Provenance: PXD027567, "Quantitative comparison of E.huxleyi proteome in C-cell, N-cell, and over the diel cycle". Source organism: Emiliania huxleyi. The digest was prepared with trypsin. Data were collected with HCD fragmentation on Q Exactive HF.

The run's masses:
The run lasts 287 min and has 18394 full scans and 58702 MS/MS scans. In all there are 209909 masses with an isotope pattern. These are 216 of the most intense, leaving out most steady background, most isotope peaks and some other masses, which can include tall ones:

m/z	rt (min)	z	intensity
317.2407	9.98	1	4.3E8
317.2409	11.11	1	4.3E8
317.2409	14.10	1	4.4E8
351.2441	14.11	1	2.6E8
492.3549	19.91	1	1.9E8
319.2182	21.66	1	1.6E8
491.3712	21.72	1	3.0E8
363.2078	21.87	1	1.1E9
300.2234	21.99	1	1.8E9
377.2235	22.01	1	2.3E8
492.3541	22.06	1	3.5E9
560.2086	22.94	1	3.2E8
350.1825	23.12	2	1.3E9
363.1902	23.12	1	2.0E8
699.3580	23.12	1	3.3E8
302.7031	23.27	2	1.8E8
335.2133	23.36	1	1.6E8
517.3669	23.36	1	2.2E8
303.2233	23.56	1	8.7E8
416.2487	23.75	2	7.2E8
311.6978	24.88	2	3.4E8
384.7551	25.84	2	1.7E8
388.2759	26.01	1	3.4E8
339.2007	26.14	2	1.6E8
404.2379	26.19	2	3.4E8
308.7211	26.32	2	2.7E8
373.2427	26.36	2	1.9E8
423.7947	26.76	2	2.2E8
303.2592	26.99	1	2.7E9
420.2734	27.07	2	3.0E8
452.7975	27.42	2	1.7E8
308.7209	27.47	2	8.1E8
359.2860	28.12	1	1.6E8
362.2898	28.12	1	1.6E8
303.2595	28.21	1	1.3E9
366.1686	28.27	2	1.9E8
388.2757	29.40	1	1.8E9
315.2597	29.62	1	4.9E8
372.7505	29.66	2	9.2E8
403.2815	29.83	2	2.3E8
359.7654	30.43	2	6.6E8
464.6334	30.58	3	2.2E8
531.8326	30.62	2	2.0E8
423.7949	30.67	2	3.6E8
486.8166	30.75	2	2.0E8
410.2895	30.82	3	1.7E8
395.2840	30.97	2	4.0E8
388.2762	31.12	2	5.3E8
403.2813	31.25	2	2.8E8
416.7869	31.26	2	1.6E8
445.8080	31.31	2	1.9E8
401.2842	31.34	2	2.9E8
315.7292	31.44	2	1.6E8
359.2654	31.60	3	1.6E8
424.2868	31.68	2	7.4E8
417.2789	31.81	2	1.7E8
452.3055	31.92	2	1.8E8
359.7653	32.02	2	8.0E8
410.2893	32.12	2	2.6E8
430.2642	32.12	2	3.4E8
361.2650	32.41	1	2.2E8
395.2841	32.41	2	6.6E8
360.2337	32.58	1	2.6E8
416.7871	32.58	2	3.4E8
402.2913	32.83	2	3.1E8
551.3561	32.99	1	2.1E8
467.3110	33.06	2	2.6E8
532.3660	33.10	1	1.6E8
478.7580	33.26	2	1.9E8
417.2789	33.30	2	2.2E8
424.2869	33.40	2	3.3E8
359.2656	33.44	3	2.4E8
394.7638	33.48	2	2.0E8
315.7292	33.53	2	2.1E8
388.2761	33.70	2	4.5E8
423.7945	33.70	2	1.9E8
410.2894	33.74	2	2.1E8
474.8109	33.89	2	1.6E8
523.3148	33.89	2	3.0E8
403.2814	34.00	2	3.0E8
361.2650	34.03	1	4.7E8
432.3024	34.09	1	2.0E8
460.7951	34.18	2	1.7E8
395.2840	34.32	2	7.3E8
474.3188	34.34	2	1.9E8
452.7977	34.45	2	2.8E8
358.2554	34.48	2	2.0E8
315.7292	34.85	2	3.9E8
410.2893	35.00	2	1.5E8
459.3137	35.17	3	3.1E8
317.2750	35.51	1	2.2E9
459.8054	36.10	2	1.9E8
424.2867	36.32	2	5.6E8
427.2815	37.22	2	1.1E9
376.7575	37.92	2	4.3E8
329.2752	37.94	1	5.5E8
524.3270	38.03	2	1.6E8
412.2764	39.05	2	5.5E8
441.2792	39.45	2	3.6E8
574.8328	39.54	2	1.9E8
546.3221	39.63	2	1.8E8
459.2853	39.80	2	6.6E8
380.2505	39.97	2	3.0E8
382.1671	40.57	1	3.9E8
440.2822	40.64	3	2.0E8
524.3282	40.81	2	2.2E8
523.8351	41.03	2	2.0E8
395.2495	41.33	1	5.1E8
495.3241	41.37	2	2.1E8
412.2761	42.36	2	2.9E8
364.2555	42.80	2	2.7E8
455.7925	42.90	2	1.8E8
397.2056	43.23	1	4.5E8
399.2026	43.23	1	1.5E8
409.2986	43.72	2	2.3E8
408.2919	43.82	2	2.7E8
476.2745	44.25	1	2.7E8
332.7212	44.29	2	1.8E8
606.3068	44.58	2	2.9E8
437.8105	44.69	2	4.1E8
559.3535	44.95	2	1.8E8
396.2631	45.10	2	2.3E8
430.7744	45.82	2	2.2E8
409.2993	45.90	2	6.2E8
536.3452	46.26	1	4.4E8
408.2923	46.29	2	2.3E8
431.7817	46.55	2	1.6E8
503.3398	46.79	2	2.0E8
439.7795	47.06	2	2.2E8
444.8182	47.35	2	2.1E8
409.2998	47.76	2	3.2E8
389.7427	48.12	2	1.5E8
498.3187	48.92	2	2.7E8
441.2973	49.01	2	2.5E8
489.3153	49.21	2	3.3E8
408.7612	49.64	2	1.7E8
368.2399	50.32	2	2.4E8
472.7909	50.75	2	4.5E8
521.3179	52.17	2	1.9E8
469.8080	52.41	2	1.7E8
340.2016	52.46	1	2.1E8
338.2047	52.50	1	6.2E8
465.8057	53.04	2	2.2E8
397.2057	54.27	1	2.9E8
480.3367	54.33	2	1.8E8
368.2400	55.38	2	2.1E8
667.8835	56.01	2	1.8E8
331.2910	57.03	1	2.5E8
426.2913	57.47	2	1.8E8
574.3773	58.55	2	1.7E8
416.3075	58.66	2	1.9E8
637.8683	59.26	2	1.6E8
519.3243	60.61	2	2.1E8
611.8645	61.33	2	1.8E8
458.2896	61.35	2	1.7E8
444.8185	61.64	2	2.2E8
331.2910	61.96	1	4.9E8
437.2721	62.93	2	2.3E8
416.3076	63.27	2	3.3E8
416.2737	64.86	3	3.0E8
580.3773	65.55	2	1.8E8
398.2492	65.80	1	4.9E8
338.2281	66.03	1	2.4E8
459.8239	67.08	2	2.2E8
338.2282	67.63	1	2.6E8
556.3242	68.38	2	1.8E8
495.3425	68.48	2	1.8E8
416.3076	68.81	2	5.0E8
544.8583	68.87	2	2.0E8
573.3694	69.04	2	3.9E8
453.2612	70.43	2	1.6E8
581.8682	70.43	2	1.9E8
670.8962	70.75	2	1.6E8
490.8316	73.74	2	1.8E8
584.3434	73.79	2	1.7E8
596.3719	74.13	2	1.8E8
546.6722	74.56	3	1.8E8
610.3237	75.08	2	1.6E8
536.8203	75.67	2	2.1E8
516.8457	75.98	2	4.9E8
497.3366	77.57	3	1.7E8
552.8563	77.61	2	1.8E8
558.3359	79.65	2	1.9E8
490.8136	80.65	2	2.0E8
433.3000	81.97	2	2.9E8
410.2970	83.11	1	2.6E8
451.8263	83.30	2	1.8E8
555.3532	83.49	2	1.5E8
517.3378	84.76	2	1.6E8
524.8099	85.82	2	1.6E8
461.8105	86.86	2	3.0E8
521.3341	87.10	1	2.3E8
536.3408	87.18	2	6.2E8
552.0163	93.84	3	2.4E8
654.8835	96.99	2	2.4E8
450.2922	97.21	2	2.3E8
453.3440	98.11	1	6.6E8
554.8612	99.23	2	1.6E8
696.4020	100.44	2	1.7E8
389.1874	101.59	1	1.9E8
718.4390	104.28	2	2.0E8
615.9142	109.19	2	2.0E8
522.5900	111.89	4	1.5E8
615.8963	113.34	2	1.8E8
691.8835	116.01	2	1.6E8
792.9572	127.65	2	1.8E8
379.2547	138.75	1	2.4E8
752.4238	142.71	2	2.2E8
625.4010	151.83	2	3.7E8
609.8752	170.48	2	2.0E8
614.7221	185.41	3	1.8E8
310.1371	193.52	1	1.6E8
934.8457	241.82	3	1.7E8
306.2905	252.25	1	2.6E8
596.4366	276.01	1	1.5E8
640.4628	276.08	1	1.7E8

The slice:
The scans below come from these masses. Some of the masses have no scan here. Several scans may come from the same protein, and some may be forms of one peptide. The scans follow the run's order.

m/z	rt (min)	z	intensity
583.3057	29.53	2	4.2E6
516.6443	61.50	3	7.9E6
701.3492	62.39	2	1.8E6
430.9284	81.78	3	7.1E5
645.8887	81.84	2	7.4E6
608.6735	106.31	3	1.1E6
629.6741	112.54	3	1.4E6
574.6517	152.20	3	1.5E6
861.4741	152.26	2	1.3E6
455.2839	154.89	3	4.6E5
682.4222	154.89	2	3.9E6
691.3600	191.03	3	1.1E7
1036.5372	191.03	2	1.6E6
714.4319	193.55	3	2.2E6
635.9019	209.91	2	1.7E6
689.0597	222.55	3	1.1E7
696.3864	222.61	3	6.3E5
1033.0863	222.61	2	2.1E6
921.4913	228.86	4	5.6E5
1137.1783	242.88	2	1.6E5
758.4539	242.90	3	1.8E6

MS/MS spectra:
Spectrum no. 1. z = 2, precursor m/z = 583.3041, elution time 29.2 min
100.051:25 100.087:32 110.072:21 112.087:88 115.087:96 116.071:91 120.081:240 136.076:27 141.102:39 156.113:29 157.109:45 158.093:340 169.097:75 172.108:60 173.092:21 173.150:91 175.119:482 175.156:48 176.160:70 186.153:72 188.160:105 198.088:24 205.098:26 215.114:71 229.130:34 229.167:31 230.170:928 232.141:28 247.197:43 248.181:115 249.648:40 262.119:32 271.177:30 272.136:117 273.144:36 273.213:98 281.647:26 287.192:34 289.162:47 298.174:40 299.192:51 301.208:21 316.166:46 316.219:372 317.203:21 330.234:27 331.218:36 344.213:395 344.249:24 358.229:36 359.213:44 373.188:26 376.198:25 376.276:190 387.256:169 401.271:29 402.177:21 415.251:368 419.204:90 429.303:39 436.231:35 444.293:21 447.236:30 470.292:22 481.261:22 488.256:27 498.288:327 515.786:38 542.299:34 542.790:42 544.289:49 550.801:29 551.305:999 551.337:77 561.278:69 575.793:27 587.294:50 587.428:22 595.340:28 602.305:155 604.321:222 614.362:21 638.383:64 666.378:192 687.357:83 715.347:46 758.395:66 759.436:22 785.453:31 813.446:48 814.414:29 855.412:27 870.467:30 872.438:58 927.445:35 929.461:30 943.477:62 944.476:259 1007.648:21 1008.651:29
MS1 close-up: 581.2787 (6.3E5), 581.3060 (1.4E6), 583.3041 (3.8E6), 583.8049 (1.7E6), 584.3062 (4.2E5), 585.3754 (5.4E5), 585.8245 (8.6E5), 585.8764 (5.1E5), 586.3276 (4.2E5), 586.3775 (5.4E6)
Top hit: [+229.1629]-NAM[+15.9949]PAFGGR
Assignment confidence: 99%
Alternatives: none
From: Cytochrome c-553 (EMIHUDRAFT_417816, R1FQX8)
Peak annotations: 112.087 -> immonium R-NH3; 120.081 -> immonium F; 157.109 -> y1-H2O; 158.093 -> y1-NH3; 175.119 -> y1; 215.114 -> y2-NH3; 230.170 -> tag ion; 232.141 -> y2; 262.119 -> FGG internal; 272.136 -> y3-NH3; 289.162 -> y3; 316.166 -> PAF internal; 316.219 -> a1; 344.213 -> b1; 373.188 -> PAFG internal; 387.256 -> a2; 415.251 -> b2; 419.204 -> y4-NH3; 436.231 -> y4; 498.288 -> b3-CH4SO; 551.305 -> prec-CH4SO^2; 587.294 -> y6-NH3; 595.340 -> b4-CH4SO; 604.321 -> y6; 666.378 -> b5-CH4SO; 687.357 -> y7-CH4SO; 758.395 -> y8-CH4SO; 813.446 -> b6-CH4SO; 870.467 -> b7-CH4SO

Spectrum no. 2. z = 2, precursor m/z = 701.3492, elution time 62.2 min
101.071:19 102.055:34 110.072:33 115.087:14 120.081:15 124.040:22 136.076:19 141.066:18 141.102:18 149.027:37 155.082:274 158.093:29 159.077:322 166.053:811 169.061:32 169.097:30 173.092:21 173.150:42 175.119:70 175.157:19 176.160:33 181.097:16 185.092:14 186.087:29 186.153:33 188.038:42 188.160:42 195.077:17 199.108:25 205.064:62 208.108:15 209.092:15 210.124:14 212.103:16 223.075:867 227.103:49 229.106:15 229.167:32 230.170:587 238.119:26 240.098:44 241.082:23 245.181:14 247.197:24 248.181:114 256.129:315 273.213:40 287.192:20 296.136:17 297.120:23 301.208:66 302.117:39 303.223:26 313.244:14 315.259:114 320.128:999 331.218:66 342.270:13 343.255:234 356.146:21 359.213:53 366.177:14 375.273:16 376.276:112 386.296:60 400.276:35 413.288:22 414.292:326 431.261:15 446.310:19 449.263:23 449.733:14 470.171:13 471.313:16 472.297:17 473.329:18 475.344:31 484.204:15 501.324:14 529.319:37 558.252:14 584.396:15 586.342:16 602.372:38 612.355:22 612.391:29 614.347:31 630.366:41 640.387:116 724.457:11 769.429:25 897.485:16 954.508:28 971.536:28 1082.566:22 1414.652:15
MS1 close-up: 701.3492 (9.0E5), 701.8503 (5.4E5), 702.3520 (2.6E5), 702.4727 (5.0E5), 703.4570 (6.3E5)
Top hit: [+229.1629]-LAPEEQGQPGM[+15.9949]
Assignment confidence: 99%
Alternatives: none
From: T-complex protein 1 subunit alpha (EMIHUDRAFT_451447, R1E774)
Peak annotations: 101.071 -> immonium Q; 102.055 -> immonium E; 141.102 -> AP-CO internal; 155.082 -> PG internal; 158.093 -> QG-CO internal; 159.077 -> y2-CH4SO; 166.053 -> y1; 169.097 -> AP internal; 186.087 -> QG internal; 199.108 -> PE-CO internal; 205.064 -> y2-H2O; 209.092 -> PE-H2O internal; 223.075 -> y2; 227.103 -> PE internal; 230.170 -> tag ion; 256.129 -> y3-CH4SO; 302.117 -> y3-H2O; 315.259 -> a1; 320.128 -> y3; 343.255 -> b1; 356.146 -> PEE internal; 386.296 -> a2; 414.292 -> b2; 484.204 -> PEEQ internal; 612.391 -> a4; 640.387 -> b4; 769.429 -> b5; 897.485 -> b6; 954.508 -> b7; 1082.566 -> b8

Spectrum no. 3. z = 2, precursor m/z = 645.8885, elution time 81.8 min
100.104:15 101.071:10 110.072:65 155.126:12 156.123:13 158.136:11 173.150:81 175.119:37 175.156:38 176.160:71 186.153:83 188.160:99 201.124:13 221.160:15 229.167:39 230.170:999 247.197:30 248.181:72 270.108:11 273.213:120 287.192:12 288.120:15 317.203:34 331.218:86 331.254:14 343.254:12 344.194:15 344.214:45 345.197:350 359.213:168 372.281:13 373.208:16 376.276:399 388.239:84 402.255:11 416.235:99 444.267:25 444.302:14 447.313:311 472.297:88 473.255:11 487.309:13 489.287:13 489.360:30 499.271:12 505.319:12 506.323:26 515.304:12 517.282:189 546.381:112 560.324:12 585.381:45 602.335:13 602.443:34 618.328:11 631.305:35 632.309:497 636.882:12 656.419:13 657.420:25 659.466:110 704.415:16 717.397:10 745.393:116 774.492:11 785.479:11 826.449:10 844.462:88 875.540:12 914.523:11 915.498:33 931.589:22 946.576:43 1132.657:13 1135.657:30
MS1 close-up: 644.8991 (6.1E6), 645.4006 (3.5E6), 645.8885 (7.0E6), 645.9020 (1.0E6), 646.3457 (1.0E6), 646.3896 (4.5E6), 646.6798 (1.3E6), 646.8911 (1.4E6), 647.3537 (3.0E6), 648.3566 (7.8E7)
Top hit: [+229.1629]-DATDIVAK[+229.1629]
Assignment confidence: 99%
Alternatives: none
From: T-complex protein 1 subunit alpha (EMIHUDRAFT_451447, R1E774)
Peak annotations: 230.170 -> tag ion; 270.108 -> ATD-H2O internal; 288.120 -> ATD internal; 317.203 -> a1; 345.197 -> b1; 376.276 -> y1; 388.239 -> a2; 416.235 -> b2; 447.313 -> y2; 489.287 -> a3; 499.271 -> b3-H2O; 517.282 -> b3; 546.381 -> y3; 632.309 -> b4; 636.882 -> prec-H2O^2; 659.466 -> y4; 717.397 -> a5; 745.393 -> b5; 774.492 -> y5; 826.449 -> b6-H2O; 844.462 -> b6; 875.540 -> y6; 915.498 -> b7; 946.576 -> y7

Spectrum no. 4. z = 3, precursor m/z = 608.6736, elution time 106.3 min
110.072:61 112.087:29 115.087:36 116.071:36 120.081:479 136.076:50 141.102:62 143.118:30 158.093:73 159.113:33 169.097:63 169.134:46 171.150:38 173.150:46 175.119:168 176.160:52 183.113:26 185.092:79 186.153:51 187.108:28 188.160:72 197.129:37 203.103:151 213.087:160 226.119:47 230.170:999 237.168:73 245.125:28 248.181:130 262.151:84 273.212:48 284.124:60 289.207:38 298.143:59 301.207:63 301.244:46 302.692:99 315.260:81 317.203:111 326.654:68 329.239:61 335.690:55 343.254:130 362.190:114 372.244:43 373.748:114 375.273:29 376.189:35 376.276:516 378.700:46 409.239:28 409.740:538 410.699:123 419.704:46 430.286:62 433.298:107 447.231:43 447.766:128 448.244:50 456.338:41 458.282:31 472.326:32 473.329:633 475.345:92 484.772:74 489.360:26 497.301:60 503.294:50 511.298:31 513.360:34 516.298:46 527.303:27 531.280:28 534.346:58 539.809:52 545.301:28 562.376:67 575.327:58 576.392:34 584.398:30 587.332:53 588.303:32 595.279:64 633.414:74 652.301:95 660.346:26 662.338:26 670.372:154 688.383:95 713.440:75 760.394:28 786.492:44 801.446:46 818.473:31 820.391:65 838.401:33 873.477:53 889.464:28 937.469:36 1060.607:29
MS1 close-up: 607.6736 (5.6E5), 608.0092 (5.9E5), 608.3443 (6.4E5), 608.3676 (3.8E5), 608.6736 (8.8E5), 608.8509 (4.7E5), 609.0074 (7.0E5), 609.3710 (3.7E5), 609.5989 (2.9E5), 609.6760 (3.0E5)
Top hit: [+229.1629]-M[+15.9949]AM[+15.9949]GVSVVVTDPK[+229.1629]
Assignment confidence: 99%
Alternatives: none
From: T-complex protein 1 subunit alpha (EMIHUDRAFT_451447, R1E774)
Peak annotations: 230.170 -> tag ion; 237.168 -> y2^2; 376.276 -> y1; 448.244 -> b2; 473.329 -> y2; 531.280 -> b3-CH4SO; 588.303 -> b4-CH4SO; 595.279 -> b3; 652.301 -> b4; 820.391 -> b6-H2O; 838.401 -> b6; 873.477 -> b7-CH4SO; 937.469 -> b7

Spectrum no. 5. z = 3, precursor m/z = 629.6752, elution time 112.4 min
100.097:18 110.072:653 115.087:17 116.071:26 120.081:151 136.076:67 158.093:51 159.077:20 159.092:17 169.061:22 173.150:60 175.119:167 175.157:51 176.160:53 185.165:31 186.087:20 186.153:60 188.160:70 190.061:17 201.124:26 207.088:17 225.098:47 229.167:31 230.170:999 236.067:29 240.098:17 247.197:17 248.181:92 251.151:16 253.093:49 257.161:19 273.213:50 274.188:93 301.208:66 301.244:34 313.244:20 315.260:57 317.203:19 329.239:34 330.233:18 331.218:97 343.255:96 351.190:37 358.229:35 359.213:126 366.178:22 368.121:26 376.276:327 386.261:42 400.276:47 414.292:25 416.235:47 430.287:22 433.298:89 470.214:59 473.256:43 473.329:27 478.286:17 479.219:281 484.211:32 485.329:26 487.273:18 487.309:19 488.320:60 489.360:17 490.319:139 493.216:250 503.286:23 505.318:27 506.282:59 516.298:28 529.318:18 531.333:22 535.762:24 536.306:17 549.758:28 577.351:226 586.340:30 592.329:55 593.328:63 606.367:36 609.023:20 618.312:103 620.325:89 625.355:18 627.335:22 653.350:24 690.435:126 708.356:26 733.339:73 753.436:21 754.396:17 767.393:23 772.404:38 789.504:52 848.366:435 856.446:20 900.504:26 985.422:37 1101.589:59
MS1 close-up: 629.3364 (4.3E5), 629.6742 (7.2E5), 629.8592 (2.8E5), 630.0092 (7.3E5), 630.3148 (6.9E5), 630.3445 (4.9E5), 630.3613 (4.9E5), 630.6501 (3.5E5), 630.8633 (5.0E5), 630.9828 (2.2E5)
Top hit: [+229.1629]-IC[+57.0215]DDDHLVISGGK[+229.1629]
Assignment confidence: 99%
Alternatives: none
From: T-complex protein 1 subunit alpha (EMIHUDRAFT_451447, R1E774)
Peak annotations: 110.072 -> immonium H; 230.170 -> tag ion; 315.260 -> a1; 343.255 -> b1; 366.178 -> DHL internal; 368.121 -> DDH internal; 376.276 -> y1; 433.298 -> y2; 484.211 -> b6-H2O^2; 490.319 -> y3; 493.216 -> b6^2; 503.286 -> b2; 549.758 -> b7^2; 577.351 -> y4; 618.312 -> b3; 690.435 -> y5; 733.339 -> b4; 789.504 -> y6; 848.366 -> b5; 985.422 -> b6

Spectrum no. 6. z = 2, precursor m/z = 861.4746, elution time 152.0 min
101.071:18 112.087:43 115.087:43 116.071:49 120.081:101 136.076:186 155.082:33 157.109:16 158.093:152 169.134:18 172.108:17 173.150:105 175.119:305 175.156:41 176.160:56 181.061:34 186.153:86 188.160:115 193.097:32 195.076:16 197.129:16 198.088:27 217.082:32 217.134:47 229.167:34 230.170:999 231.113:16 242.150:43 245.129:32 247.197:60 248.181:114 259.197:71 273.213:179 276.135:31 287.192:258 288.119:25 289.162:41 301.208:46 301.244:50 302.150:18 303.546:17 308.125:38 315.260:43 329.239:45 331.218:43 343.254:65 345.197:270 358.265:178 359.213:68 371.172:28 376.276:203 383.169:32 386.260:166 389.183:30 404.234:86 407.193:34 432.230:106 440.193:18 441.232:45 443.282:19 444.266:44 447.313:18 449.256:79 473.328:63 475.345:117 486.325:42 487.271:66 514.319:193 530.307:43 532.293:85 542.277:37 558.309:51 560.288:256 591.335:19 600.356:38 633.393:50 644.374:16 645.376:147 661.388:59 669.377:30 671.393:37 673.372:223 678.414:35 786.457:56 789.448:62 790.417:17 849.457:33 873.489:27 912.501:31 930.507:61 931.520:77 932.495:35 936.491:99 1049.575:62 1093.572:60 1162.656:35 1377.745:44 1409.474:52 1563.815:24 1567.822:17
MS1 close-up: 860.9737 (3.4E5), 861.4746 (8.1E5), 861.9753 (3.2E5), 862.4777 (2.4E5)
Top hit: [+229.1629]-DSQLISGYVLQGGR
Assignment confidence: 99%
Alternatives: none
From: T-complex protein 1 subunit alpha (EMIHUDRAFT_451447, R1E774)
Peak annotations: 101.071 -> immonium Q; 112.087 -> immonium R-NH3; 136.076 -> immonium Y; 157.109 -> y1-H2O; 158.093 -> y1-NH3; 175.119 -> y1; 230.170 -> tag ion; 289.162 -> y3; 308.125 -> SGY internal; 345.197 -> b1; 404.234 -> a2; 407.193 -> SGYV internal; 432.230 -> b2; 530.307 -> y5; 532.293 -> a3; 542.277 -> b3-H2O; 560.288 -> b3; 645.376 -> a4; 673.372 -> b4; 786.457 -> b5; 849.457 -> y8; 873.489 -> b6; 912.501 -> b7-H2O; 930.507 -> b7; 936.491 -> y9; 1049.575 -> y10; 1093.572 -> b8; 1162.656 -> y11; 1377.745 -> y13

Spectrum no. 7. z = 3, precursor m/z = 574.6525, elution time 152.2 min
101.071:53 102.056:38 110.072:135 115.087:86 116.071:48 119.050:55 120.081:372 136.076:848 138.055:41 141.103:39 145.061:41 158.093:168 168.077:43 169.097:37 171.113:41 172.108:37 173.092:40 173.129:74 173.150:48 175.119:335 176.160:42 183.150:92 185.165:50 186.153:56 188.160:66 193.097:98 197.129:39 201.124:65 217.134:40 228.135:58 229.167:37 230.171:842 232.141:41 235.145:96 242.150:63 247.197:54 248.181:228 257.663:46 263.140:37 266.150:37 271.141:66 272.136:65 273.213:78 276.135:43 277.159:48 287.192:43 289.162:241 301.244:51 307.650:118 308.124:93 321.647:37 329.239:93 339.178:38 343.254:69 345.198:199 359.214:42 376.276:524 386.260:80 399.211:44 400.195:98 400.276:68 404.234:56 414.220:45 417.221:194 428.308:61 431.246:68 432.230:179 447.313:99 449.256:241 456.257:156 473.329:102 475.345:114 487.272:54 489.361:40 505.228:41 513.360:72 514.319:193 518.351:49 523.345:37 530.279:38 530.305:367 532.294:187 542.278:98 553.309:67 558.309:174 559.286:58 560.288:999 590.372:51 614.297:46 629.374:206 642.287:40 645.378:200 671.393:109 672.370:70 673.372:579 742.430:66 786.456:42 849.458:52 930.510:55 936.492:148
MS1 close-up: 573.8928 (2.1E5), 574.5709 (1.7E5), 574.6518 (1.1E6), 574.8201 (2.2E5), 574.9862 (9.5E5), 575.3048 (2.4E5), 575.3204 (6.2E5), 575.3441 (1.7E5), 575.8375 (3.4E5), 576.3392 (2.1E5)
Same neutral mass as scan 6, at another charge and at about the same time. Shared peaks include scan 6's b4, b5, b7, y1, y3, y5, y8 and y9.
Top hit: [+229.1629]-DSQLISGYVLQGGR
Assignment confidence: 99%
Alternatives: none
From: T-complex protein 1 subunit alpha (EMIHUDRAFT_451447, R1E774)
Peak annotations: 101.071 -> immonium Q; 136.076 -> immonium Y; 145.061 -> SG internal; 158.093 -> y1-NH3; 173.129 -> IS-CO internal; 175.119 -> y1; 201.124 -> IS internal; 230.171 -> tag ion; 232.141 -> y2; 235.145 -> YV-CO internal; 242.150 -> QL internal; 263.140 -> YV internal; 272.136 -> y3-NH3; 289.162 -> y3; 308.124 -> SGY internal; 345.198 -> b1; 399.211 -> y4-H2O; 400.195 -> y4-NH3; 404.234 -> a2; 414.220 -> b2-H2O; 417.221 -> y4; 432.230 -> b2; 530.305 -> y5; 532.294 -> a3; 542.278 -> b3-H2O; 560.288 -> b3; 629.374 -> y6; 645.378 -> a4; 673.372 -> b4; 786.456 -> b5; 849.458 -> y8; 930.510 -> b7; 936.492 -> y9

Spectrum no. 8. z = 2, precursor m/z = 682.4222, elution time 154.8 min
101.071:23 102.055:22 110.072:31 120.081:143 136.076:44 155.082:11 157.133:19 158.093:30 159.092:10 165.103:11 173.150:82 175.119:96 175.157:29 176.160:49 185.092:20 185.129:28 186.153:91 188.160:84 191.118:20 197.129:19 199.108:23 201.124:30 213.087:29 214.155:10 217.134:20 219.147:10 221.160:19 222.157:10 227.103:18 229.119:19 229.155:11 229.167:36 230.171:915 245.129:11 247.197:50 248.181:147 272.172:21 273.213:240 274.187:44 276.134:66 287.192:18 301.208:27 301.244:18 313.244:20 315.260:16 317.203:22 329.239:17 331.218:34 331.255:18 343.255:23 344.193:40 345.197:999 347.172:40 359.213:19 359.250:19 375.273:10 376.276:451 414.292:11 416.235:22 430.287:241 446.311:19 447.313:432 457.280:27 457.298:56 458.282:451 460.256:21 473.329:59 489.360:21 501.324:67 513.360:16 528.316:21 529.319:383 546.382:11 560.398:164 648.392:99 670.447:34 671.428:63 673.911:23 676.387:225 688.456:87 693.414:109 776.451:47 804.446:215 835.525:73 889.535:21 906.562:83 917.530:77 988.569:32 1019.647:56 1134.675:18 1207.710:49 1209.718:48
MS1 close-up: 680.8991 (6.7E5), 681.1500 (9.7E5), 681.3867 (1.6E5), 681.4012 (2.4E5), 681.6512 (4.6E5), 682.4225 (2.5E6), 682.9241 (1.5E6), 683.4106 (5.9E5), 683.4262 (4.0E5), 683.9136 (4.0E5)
Top hit: [+229.1629]-DIAFQIAK[+229.1629]
Assignment confidence: 99%
Alternatives: none
From: T-complex protein 1 subunit alpha (EMIHUDRAFT_451447, R1E774)
Peak annotations: 101.071 -> immonium Q; 120.081 -> immonium F; 157.133 -> IA-CO internal; 185.129 -> IA internal; 230.171 -> tag ion; 276.134 -> FQ internal; 317.203 -> a1; 345.197 -> b1; 347.172 -> AFQ internal; 359.250 -> y1-NH3; 376.276 -> y1; 430.287 -> a2; 447.313 -> y2; 458.282 -> b2; 460.256 -> IAFQ internal; 501.324 -> a3; 529.319 -> b3; 560.398 -> y3; 648.392 -> a4; 670.447 -> y4-H2O; 671.428 -> y4-NH3; 673.911 -> prec-NH3^2; 676.387 -> b4; 688.456 -> y4; 776.451 -> a5; 804.446 -> b5; 835.525 -> y5; 889.535 -> y6-NH3; 906.562 -> y6; 917.530 -> b6; 988.569 -> b7; 1019.647 -> y7

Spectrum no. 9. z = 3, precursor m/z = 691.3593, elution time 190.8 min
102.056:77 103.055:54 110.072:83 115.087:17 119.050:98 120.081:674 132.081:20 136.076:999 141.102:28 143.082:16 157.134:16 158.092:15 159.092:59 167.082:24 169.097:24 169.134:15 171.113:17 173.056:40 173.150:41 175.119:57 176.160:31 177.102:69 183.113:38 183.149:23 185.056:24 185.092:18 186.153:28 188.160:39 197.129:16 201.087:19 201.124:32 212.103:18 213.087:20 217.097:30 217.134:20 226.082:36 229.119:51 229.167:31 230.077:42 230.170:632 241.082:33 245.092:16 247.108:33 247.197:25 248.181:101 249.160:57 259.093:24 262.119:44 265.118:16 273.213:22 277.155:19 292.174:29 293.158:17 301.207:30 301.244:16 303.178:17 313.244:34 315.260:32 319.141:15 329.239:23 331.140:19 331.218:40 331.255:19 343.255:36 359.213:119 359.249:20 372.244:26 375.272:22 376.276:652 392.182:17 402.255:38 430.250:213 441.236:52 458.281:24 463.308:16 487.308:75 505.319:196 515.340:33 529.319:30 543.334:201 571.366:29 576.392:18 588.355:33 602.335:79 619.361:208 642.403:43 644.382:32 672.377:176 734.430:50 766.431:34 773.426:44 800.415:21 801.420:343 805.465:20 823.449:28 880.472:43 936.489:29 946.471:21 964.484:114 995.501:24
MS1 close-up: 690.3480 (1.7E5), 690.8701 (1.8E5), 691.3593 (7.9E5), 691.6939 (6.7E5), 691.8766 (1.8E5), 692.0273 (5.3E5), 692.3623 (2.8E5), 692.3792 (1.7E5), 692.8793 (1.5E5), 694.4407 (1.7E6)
Top hit: [+229.1629]-EALEEYLDGGFNEK[+229.1629]
Assignment confidence: 99%
Alternatives: none
From: Cytochrome c-553 (EMIHUDRAFT_417816, R1FQX8)
Peak annotations: 102.056 -> immonium E; 120.081 -> immonium F; 136.076 -> immonium Y; 173.056 -> DG internal; 201.124 -> LD-CO internal; 229.119 -> LD internal; 230.077 -> DGG internal; 230.170 -> tag ion; 241.082 -> EE-H2O internal; 249.160 -> YL-CO internal; 259.093 -> EE internal; 262.119 -> FN internal; 277.155 -> YL internal; 319.141 -> GFN internal; 331.218 -> a1; 359.213 -> b1; 359.249 -> y1-NH3; 376.276 -> y1; 392.182 -> YLD internal; 402.255 -> a2; 430.250 -> b2; 487.308 -> y2-H2O; 505.319 -> y2; 515.340 -> a3; 543.334 -> b3; 602.335 -> y3-NH3; 619.361 -> y3; 644.382 -> a4; 672.377 -> b4; 766.431 -> y4; 773.426 -> a5; 801.420 -> b5; 823.449 -> y5; 880.472 -> y6; 936.489 -> a6; 946.471 -> b6-H2O; 964.484 -> b6; 995.501 -> y7

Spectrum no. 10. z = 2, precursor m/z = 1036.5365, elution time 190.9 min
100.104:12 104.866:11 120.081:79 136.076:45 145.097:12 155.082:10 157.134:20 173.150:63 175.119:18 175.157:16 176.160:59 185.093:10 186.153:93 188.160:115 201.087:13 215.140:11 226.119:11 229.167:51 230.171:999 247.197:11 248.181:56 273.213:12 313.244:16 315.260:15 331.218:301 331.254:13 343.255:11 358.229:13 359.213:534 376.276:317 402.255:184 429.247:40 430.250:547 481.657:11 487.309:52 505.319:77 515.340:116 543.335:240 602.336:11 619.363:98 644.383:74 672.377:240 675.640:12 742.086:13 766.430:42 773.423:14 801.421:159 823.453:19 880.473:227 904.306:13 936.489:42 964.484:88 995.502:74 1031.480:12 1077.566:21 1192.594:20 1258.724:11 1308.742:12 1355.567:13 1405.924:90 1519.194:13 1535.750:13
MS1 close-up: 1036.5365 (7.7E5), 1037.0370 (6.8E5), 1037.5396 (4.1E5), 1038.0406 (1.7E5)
The same neutral mass as scan 9, at another charge and at about the same time. Shared peaks include that scan's b6, y1, y2, y3, y4, y5, y6 and y7.
Top hit: [+229.1629]-EALEEYLDGGFNEK[+229.1629]
Assignment confidence: 99%
Alternatives: none
From: Cytochrome c-553 (EMIHUDRAFT_417816, R1FQX8)
Peak annotations: 120.081 -> immonium F; 136.076 -> immonium Y; 230.171 -> tag ion; 331.218 -> a1; 359.213 -> b1; 376.276 -> y1; 402.255 -> a2; 430.250 -> b2; 487.309 -> y2-H2O; 505.319 -> y2; 515.340 -> a3; 543.335 -> b3; 602.336 -> y3-NH3; 619.363 -> y3; 644.383 -> a4; 672.377 -> b4; 766.430 -> y4; 773.423 -> a5; 801.421 -> b5; 823.453 -> y5; 880.473 -> y6; 936.489 -> a6; 964.484 -> b6; 995.502 -> y7; 1077.566 -> b7; 1192.594 -> b8

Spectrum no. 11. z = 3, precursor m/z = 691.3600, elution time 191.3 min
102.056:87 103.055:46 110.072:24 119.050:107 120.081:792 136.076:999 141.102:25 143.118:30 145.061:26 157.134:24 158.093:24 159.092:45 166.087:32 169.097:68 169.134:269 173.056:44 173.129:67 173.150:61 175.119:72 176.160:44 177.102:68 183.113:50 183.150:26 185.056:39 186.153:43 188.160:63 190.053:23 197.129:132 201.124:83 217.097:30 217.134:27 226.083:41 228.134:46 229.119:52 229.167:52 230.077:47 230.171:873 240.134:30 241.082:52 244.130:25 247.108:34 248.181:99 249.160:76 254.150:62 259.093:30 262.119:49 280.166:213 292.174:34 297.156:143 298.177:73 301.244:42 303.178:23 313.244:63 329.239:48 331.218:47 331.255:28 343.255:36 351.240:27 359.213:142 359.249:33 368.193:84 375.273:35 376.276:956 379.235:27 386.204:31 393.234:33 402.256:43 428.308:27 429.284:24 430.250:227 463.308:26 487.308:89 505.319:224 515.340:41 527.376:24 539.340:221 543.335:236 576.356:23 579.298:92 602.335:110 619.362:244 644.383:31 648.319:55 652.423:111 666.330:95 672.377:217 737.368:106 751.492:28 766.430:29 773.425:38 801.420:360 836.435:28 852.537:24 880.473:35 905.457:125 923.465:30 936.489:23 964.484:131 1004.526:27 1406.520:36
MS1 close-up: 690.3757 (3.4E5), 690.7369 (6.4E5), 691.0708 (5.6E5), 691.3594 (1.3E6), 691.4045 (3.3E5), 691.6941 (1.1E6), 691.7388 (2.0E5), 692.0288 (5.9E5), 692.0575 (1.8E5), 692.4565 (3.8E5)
Same neutral mass as scan 10, in a different charge state and at about the same time. The peaks in common include that scan's b4, b5, b6, y1, y2, y3, y4 and y6.
Top hit: [+229.1629]-EALEEYLDGGFNEK[+229.1629]
Assignment confidence: 99%
Alternatives: none
From: Cytochrome c-553 (EMIHUDRAFT_417816, R1FQX8)
Peak annotations: 102.056 -> immonium E; 120.081 -> immonium F; 136.076 -> immonium Y; 145.061 -> DG-CO internal; 173.056 -> DG internal; 201.124 -> LD-CO internal; 229.119 -> LD internal; 230.077 -> DGG internal; 230.171 -> tag ion; 241.082 -> EE-H2O internal; 259.093 -> EE internal; 262.119 -> FN internal; 331.218 -> a1; 359.213 -> b1; 359.249 -> y1-NH3; 376.276 -> y1; 402.256 -> a2; 430.250 -> b2; 487.308 -> y2-H2O; 505.319 -> y2; 515.340 -> a3; 543.335 -> b3; 602.335 -> y3-NH3; 619.362 -> y3; 644.383 -> a4; 672.377 -> b4; 766.430 -> y4; 773.425 -> a5; 801.420 -> b5; 880.473 -> y6; 936.489 -> a6; 964.484 -> b6

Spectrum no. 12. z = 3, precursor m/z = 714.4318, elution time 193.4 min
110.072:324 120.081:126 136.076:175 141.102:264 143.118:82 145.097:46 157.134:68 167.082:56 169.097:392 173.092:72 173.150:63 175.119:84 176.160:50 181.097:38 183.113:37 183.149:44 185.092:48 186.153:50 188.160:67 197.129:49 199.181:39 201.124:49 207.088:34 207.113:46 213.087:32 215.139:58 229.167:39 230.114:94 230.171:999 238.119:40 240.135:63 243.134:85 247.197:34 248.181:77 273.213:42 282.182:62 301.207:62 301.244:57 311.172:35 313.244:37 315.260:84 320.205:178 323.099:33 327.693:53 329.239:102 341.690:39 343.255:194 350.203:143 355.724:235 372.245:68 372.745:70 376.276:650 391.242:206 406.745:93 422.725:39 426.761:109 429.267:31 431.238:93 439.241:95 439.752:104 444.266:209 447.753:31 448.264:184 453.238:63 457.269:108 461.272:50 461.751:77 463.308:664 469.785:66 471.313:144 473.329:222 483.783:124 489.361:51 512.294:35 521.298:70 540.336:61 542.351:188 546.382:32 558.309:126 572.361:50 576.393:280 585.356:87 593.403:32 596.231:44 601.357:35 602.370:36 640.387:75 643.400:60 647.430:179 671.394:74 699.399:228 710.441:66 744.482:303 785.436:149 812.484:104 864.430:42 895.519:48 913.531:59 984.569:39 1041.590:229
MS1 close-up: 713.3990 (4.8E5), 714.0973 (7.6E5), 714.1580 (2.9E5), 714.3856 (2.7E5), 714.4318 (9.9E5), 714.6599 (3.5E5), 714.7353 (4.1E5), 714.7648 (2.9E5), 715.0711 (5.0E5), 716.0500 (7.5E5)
Top hit: [+229.1629]-IQNNLTAGIIEPALSK[+229.1629] via the M+1 peak
Assignment confidence: 99%
Alternatives: none
From: T-complex protein 1 subunit alpha (EMIHUDRAFT_451447, R1E774)
Peak annotations: 230.114 -> TAG internal; 230.171 -> tag ion; 282.182 -> PAL internal; 315.260 -> a1; 343.255 -> b1; 372.745 -> y5^2; 376.276 -> y1; 463.308 -> y2; 471.313 -> b2; 576.393 -> y3; 585.356 -> b3; 647.430 -> y4; 699.399 -> b4; 744.482 -> y5; 812.484 -> b5; 895.519 -> b6-H2O; 913.531 -> b6; 984.569 -> b7; 1041.590 -> b8

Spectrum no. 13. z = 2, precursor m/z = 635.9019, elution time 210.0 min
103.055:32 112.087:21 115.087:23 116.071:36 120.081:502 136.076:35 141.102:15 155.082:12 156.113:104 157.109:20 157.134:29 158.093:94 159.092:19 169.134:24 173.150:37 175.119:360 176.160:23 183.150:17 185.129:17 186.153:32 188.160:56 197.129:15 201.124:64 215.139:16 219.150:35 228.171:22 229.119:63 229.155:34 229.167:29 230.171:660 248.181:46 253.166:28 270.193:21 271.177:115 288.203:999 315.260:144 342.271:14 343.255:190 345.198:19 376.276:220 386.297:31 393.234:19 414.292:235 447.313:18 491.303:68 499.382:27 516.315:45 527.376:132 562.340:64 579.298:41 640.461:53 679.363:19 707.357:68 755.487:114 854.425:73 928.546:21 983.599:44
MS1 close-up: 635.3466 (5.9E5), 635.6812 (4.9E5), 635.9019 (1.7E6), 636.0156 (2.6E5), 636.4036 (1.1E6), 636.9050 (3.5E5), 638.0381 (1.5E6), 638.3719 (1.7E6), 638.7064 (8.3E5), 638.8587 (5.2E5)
Top hit: [+229.1629]-IALLDIDLR
Assignment confidence: 99%
Alternatives: none
From: T-complex protein 1 subunit alpha (EMIHUDRAFT_451447, R1E774)
Peak annotations: 112.087 -> immonium R-NH3; 157.109 -> y1-H2O; 157.134 -> AL-CO internal; 158.093 -> y1-NH3; 175.119 -> y1; 185.129 -> AL internal; 201.124 -> LD-CO internal; 229.119 -> LD internal; 230.171 -> tag ion; 270.193 -> y2-H2O; 271.177 -> y2-NH3; 288.203 -> y2; 315.260 -> a1; 343.255 -> b1; 386.297 -> a2; 414.292 -> b2; 499.382 -> a3; 516.315 -> y4; 527.376 -> b3; 640.461 -> b4; 755.487 -> b5; 928.546 -> y8; 983.599 -> b7

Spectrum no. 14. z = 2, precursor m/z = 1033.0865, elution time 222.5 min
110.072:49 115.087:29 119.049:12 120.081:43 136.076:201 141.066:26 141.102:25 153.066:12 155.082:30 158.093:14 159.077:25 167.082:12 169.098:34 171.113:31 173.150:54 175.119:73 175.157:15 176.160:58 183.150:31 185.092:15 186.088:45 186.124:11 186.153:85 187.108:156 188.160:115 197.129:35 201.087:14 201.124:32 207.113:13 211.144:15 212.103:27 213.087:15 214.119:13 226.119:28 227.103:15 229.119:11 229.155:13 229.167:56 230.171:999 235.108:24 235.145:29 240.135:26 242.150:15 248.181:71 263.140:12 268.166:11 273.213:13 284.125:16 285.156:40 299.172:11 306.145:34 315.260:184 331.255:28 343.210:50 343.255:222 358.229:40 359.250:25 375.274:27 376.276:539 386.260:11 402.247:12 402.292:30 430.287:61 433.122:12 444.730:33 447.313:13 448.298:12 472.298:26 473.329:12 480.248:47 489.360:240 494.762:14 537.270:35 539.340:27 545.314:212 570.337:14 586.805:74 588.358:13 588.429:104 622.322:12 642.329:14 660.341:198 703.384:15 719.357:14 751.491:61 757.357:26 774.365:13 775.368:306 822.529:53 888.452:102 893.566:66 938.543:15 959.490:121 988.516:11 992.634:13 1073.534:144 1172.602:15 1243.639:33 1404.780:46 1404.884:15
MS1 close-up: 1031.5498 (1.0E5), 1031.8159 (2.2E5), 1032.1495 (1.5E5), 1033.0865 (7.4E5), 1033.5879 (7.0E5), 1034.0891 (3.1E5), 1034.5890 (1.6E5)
Top hit: [+229.1629]-LSDDDIANVAAYVIK[+229.1629]
Assignment confidence: 99%
Alternatives: none
From: Cytochrome c-553 (EMIHUDRAFT_417816, R1FQX8)
Peak annotations: 136.076 -> immonium Y; 158.093 -> AN-CO internal; 171.113 -> VA internal; 186.088 -> AN internal; 186.124 -> NV-CO internal; 201.124 -> DI-CO internal; 207.113 -> AY-CO internal; 214.119 -> NV internal; 229.119 -> DI internal; 230.171 -> tag ion; 235.108 -> AY internal; 235.145 -> YV-CO internal; 242.150 -> VAA internal; 263.140 -> YV internal; 285.156 -> ANV internal; 299.172 -> IAN internal; 306.145 -> AAY internal; 315.260 -> a1; 343.255 -> b1; 359.250 -> y1-NH3; 376.276 -> y1; 402.292 -> a2; 430.287 -> b2; 433.122 -> SDDD internal; 489.360 -> y2; 545.314 -> b3; 588.429 -> y3; 642.329 -> b4-H2O; 660.341 -> b4; 751.491 -> y4; 757.357 -> b5-H2O; 775.368 -> b5; 822.529 -> y5; 888.452 -> b6; 893.566 -> y6; 959.490 -> b7; 992.634 -> y7; 1073.534 -> b8; 1172.602 -> b9; 1243.639 -> b10

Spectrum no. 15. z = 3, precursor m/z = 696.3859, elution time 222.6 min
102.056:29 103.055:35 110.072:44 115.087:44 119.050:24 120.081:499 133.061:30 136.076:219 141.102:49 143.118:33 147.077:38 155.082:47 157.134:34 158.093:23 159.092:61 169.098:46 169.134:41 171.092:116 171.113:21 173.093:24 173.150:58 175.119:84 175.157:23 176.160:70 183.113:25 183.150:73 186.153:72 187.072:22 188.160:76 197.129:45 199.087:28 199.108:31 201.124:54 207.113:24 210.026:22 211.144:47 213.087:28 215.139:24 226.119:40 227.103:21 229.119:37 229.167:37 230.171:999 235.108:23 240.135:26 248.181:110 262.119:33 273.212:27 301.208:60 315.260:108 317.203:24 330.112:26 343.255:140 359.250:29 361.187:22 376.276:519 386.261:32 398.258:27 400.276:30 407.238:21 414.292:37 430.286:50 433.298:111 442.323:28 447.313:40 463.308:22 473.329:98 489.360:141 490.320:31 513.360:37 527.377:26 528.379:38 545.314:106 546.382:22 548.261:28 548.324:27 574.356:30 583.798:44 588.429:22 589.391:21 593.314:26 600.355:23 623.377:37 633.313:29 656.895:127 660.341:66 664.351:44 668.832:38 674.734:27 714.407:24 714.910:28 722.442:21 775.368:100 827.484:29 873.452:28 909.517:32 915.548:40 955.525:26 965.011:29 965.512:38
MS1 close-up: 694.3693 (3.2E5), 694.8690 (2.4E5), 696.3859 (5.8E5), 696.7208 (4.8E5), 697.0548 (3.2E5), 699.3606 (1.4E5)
Top hit: unidentified

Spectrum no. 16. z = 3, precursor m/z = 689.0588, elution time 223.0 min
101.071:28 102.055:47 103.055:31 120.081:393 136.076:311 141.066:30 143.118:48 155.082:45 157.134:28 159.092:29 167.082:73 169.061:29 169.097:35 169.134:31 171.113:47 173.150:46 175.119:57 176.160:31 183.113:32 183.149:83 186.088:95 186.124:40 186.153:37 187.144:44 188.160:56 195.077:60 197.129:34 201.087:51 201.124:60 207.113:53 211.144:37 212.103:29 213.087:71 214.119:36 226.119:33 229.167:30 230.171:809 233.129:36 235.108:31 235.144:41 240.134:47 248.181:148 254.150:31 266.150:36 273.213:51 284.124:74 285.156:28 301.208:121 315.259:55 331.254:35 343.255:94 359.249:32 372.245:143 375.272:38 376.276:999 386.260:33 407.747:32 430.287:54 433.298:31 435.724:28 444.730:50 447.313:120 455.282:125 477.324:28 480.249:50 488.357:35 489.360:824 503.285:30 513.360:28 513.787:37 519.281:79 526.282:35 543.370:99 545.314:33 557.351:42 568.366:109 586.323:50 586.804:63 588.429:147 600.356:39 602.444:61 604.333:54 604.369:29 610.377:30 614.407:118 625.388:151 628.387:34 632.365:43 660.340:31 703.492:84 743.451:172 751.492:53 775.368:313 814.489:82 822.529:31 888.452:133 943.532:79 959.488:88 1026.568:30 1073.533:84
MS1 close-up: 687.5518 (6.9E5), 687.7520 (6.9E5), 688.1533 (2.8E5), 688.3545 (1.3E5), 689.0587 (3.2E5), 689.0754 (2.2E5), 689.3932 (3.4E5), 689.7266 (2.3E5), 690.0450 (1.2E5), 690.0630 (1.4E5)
The same neutral mass as scan 14, at another charge. The peaks in common include that scan's b6, b7, b8, y1, y2, y3, y4 and y5.
Top hit: [+229.1629]-LSDDDIANVAAYVIK[+229.1629]
Assignment confidence: 99%
Alternatives: none
From: Cytochrome c-553 (EMIHUDRAFT_417816, R1FQX8)
Peak annotations: 136.076 -> immonium Y; 230.171 -> tag ion; 285.156 -> ANV internal; 315.259 -> a1; 343.255 -> b1; 359.249 -> y1-NH3; 376.276 -> y1; 430.287 -> b2; 489.360 -> y2; 545.314 -> b3; 588.429 -> y3; 660.340 -> b4; 751.492 -> y4; 775.368 -> b5; 822.529 -> y5; 888.452 -> b6; 959.488 -> b7; 1073.533 -> b8
Apparently also in the isolation window: [+229.1629]-LSLAEAETM[+15.9949]AVTILK[+229.1629] [z=3] - 543.370 -> b3; 602.444 -> y3; 614.407 -> b4; 703.492 -> y4; 743.451 -> b5; 814.489 -> b6; 943.532 -> b7

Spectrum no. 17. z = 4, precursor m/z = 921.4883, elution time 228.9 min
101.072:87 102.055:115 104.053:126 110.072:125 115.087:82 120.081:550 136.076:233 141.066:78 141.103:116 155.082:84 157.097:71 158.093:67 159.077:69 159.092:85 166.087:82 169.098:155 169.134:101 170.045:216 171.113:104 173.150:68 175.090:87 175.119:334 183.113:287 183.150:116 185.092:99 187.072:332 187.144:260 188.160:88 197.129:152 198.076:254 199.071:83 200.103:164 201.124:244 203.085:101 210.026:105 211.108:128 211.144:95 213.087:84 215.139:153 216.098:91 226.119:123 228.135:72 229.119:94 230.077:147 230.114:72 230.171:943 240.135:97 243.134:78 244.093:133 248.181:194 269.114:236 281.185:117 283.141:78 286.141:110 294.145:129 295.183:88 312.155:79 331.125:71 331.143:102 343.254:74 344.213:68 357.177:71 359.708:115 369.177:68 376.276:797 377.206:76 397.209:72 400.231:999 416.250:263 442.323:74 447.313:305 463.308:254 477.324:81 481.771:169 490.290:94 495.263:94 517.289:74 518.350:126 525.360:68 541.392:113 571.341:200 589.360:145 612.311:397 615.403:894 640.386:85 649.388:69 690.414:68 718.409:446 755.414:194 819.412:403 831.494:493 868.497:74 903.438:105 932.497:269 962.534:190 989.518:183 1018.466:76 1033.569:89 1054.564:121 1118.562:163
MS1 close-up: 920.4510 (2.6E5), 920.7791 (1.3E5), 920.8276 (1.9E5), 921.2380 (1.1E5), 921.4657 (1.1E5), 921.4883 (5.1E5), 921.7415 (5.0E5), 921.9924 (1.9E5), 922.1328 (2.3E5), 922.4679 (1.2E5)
Top hit: [+229.1629]-M[+15.9949]LVDDLGEVTITNDGATILDQLEVEHPAAK[+229.1629] via the M+1 peak
Assignment confidence: 50%
Alternatives: [+229.1629]-M[+15.9949]LVDDLGEVTITN[+0.9840]DGATILDQLEVEHPAAK[+229.1629] [30%]; [+229.1629]-M[+15.9949]LVDDLGEVTITNDGATILDQ[+0.9840]LEVEHPAAK[+229.1629] [5%]
A deamidated peptide is hard to tell from a heavier isotope of the unmodified one.
From: T-complex protein 1 subunit alpha (EMIHUDRAFT_451447, R1E774)
Peak annotations for the first candidate: 101.072 -> immonium Q; 102.055 -> immonium E; 104.053 -> immonium M; 110.072 -> immonium H; 230.114 -> GAT internal; 230.171 -> tag ion; 240.135 -> PAA internal; 244.093 -> DGA internal; 286.141 -> DLG internal; 331.125 -> TND internal; 357.177 -> LDQ internal; 376.276 -> y1; 377.206 -> b1; 447.313 -> y2; 490.290 -> b2; 518.350 -> y3; 525.360 -> b3-CH4SO; 589.360 -> b3; 615.403 -> y4; 640.386 -> b4-CH4SO; 755.414 -> b5-CH4SO; 819.412 -> b5; 868.497 -> b6-CH4SO; 932.497 -> b6; 989.518 -> b7; 1054.564 -> b8-CH4SO; 1118.562 -> b8

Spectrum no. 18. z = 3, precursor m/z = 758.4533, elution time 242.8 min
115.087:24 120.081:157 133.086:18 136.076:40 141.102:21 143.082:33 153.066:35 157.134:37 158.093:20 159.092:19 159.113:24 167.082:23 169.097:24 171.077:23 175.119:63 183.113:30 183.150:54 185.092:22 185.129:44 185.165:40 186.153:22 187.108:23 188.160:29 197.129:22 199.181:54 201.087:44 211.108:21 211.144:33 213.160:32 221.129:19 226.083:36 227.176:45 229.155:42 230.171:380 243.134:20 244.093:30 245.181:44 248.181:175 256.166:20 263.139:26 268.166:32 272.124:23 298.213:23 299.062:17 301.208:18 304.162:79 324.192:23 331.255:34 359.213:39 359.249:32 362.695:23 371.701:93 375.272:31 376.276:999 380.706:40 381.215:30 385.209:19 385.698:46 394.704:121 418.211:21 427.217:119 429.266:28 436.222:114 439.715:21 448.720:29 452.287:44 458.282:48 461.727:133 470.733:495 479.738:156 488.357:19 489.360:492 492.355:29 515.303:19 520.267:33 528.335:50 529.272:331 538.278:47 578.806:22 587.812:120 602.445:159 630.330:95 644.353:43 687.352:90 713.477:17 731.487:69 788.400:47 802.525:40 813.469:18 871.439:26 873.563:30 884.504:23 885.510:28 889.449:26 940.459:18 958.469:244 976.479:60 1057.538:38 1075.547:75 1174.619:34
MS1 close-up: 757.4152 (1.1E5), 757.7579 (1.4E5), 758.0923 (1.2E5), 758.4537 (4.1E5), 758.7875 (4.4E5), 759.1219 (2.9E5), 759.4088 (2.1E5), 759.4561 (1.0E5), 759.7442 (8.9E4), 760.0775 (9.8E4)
Top hit: [+229.1629]-EVGDGTTSVVILAAELLK[+229.1629]
Assignment confidence: 99%
Alternatives: none
From: T-complex protein 1 subunit alpha (EMIHUDRAFT_451447, R1E774)
Peak annotations: 230.171 -> tag ion; 245.181 -> y2^2; 256.166 -> LAA internal; 272.124 -> VGD internal; 298.213 -> ILA internal; 359.213 -> b1; 359.249 -> y1-NH3; 376.276 -> y1; 385.209 -> LAAE internal; 458.282 -> b2; 489.360 -> y2; 515.303 -> b3; 602.445 -> y3; 630.330 -> b4; 687.352 -> b5; 713.477 -> y4-H2O; 731.487 -> y4; 788.400 -> b6; 802.525 -> y5; 871.439 -> b7-H2O; 873.563 -> y6; 889.449 -> b7; 958.469 -> b8-H2O; 976.479 -> b8; 1057.538 -> b9-H2O; 1075.547 -> b9; 1174.619 -> b10

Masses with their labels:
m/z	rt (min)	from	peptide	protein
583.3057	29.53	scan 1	[+229.1629]-NAM[+15.9949]PAFGGR	Cytochrome c-553 (R1FQX8)
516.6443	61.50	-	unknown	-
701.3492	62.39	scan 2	[+229.1629]-LAPEEQGQPGM[+15.9949]	T-complex protein 1 subunit alpha (R1E774)
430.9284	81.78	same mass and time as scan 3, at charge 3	[+229.1629]-DATDIVAK[+229.1629]	T-complex protein 1 subunit alpha (R1E774)
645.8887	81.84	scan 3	[+229.1629]-DATDIVAK[+229.1629]	T-complex protein 1 subunit alpha (R1E774)
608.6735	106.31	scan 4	[+229.1629]-M[+15.9949]AM[+15.9949]GVSVVVTDPK[+229.1629]	T-complex protein 1 subunit alpha (R1E774)
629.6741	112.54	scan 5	[+229.1629]-IC[+57.0215]DDDHLVISGGK[+229.1629]	T-complex protein 1 subunit alpha (R1E774)
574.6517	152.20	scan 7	[+229.1629]-DSQLISGYVLQGGR	T-complex protein 1 subunit alpha (R1E774)
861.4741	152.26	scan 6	[+229.1629]-DSQLISGYVLQGGR	T-complex protein 1 subunit alpha (R1E774)
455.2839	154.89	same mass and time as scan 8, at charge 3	[+229.1629]-DIAFQIAK[+229.1629]	T-complex protein 1 subunit alpha (R1E774)
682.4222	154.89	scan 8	[+229.1629]-DIAFQIAK[+229.1629]	T-complex protein 1 subunit alpha (R1E774)
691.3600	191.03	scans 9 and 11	[+229.1629]-EALEEYLDGGFNEK[+229.1629]	Cytochrome c-553 (R1FQX8)
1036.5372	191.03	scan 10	[+229.1629]-EALEEYLDGGFNEK[+229.1629]	Cytochrome c-553 (R1FQX8)
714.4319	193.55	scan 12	[+229.1629]-IQNNLTAGIIEPALSK[+229.1629] via the M+1 peak	T-complex protein 1 subunit alpha (R1E774)
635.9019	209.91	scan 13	[+229.1629]-IALLDIDLR	T-complex protein 1 subunit alpha (R1E774)
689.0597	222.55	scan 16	[+229.1629]-LSDDDIANVAAYVIK[+229.1629]	Cytochrome c-553 (R1FQX8)
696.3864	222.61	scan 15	unknown	-
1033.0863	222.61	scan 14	[+229.1629]-LSDDDIANVAAYVIK[+229.1629]	Cytochrome c-553 (R1FQX8)
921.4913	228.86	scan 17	[+229.1629]-M[+15.9949]LVDDLGEVTITNDGATILDQLEVEHPAAK[+229.1629] via the M+1 peak (uncertain)	T-complex protein 1 subunit alpha (R1E774)
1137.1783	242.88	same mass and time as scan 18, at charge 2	[+229.1629]-EVGDGTTSVVILAAELLK[+229.1629]	T-complex protein 1 subunit alpha (R1E774)
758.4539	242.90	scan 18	[+229.1629]-EVGDGTTSVVILAAELLK[+229.1629]	T-complex protein 1 subunit alpha (R1E774)

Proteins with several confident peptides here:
- Scans 1, 9, 10, 11, 14 and 16: 3 peptides of Cytochrome c-553 (EMIHUDRAFT_417816, R1FQX8). These scans cover residues 82-95 and 106-129 of its 135 residues.
- Scans 2, 3, 4, 5, 6, 7, 8, 12, 13, 17 and 18: 10 peptides of T-complex protein 1 subunit alpha (EMIHUDRAFT_451447, R1E774). These scans cover residues 43-72, 84-101, 145-152, 207-220, 234-242, 246-258, 353-365, 387-394, 423-438 and 461-471 of its 471 residues.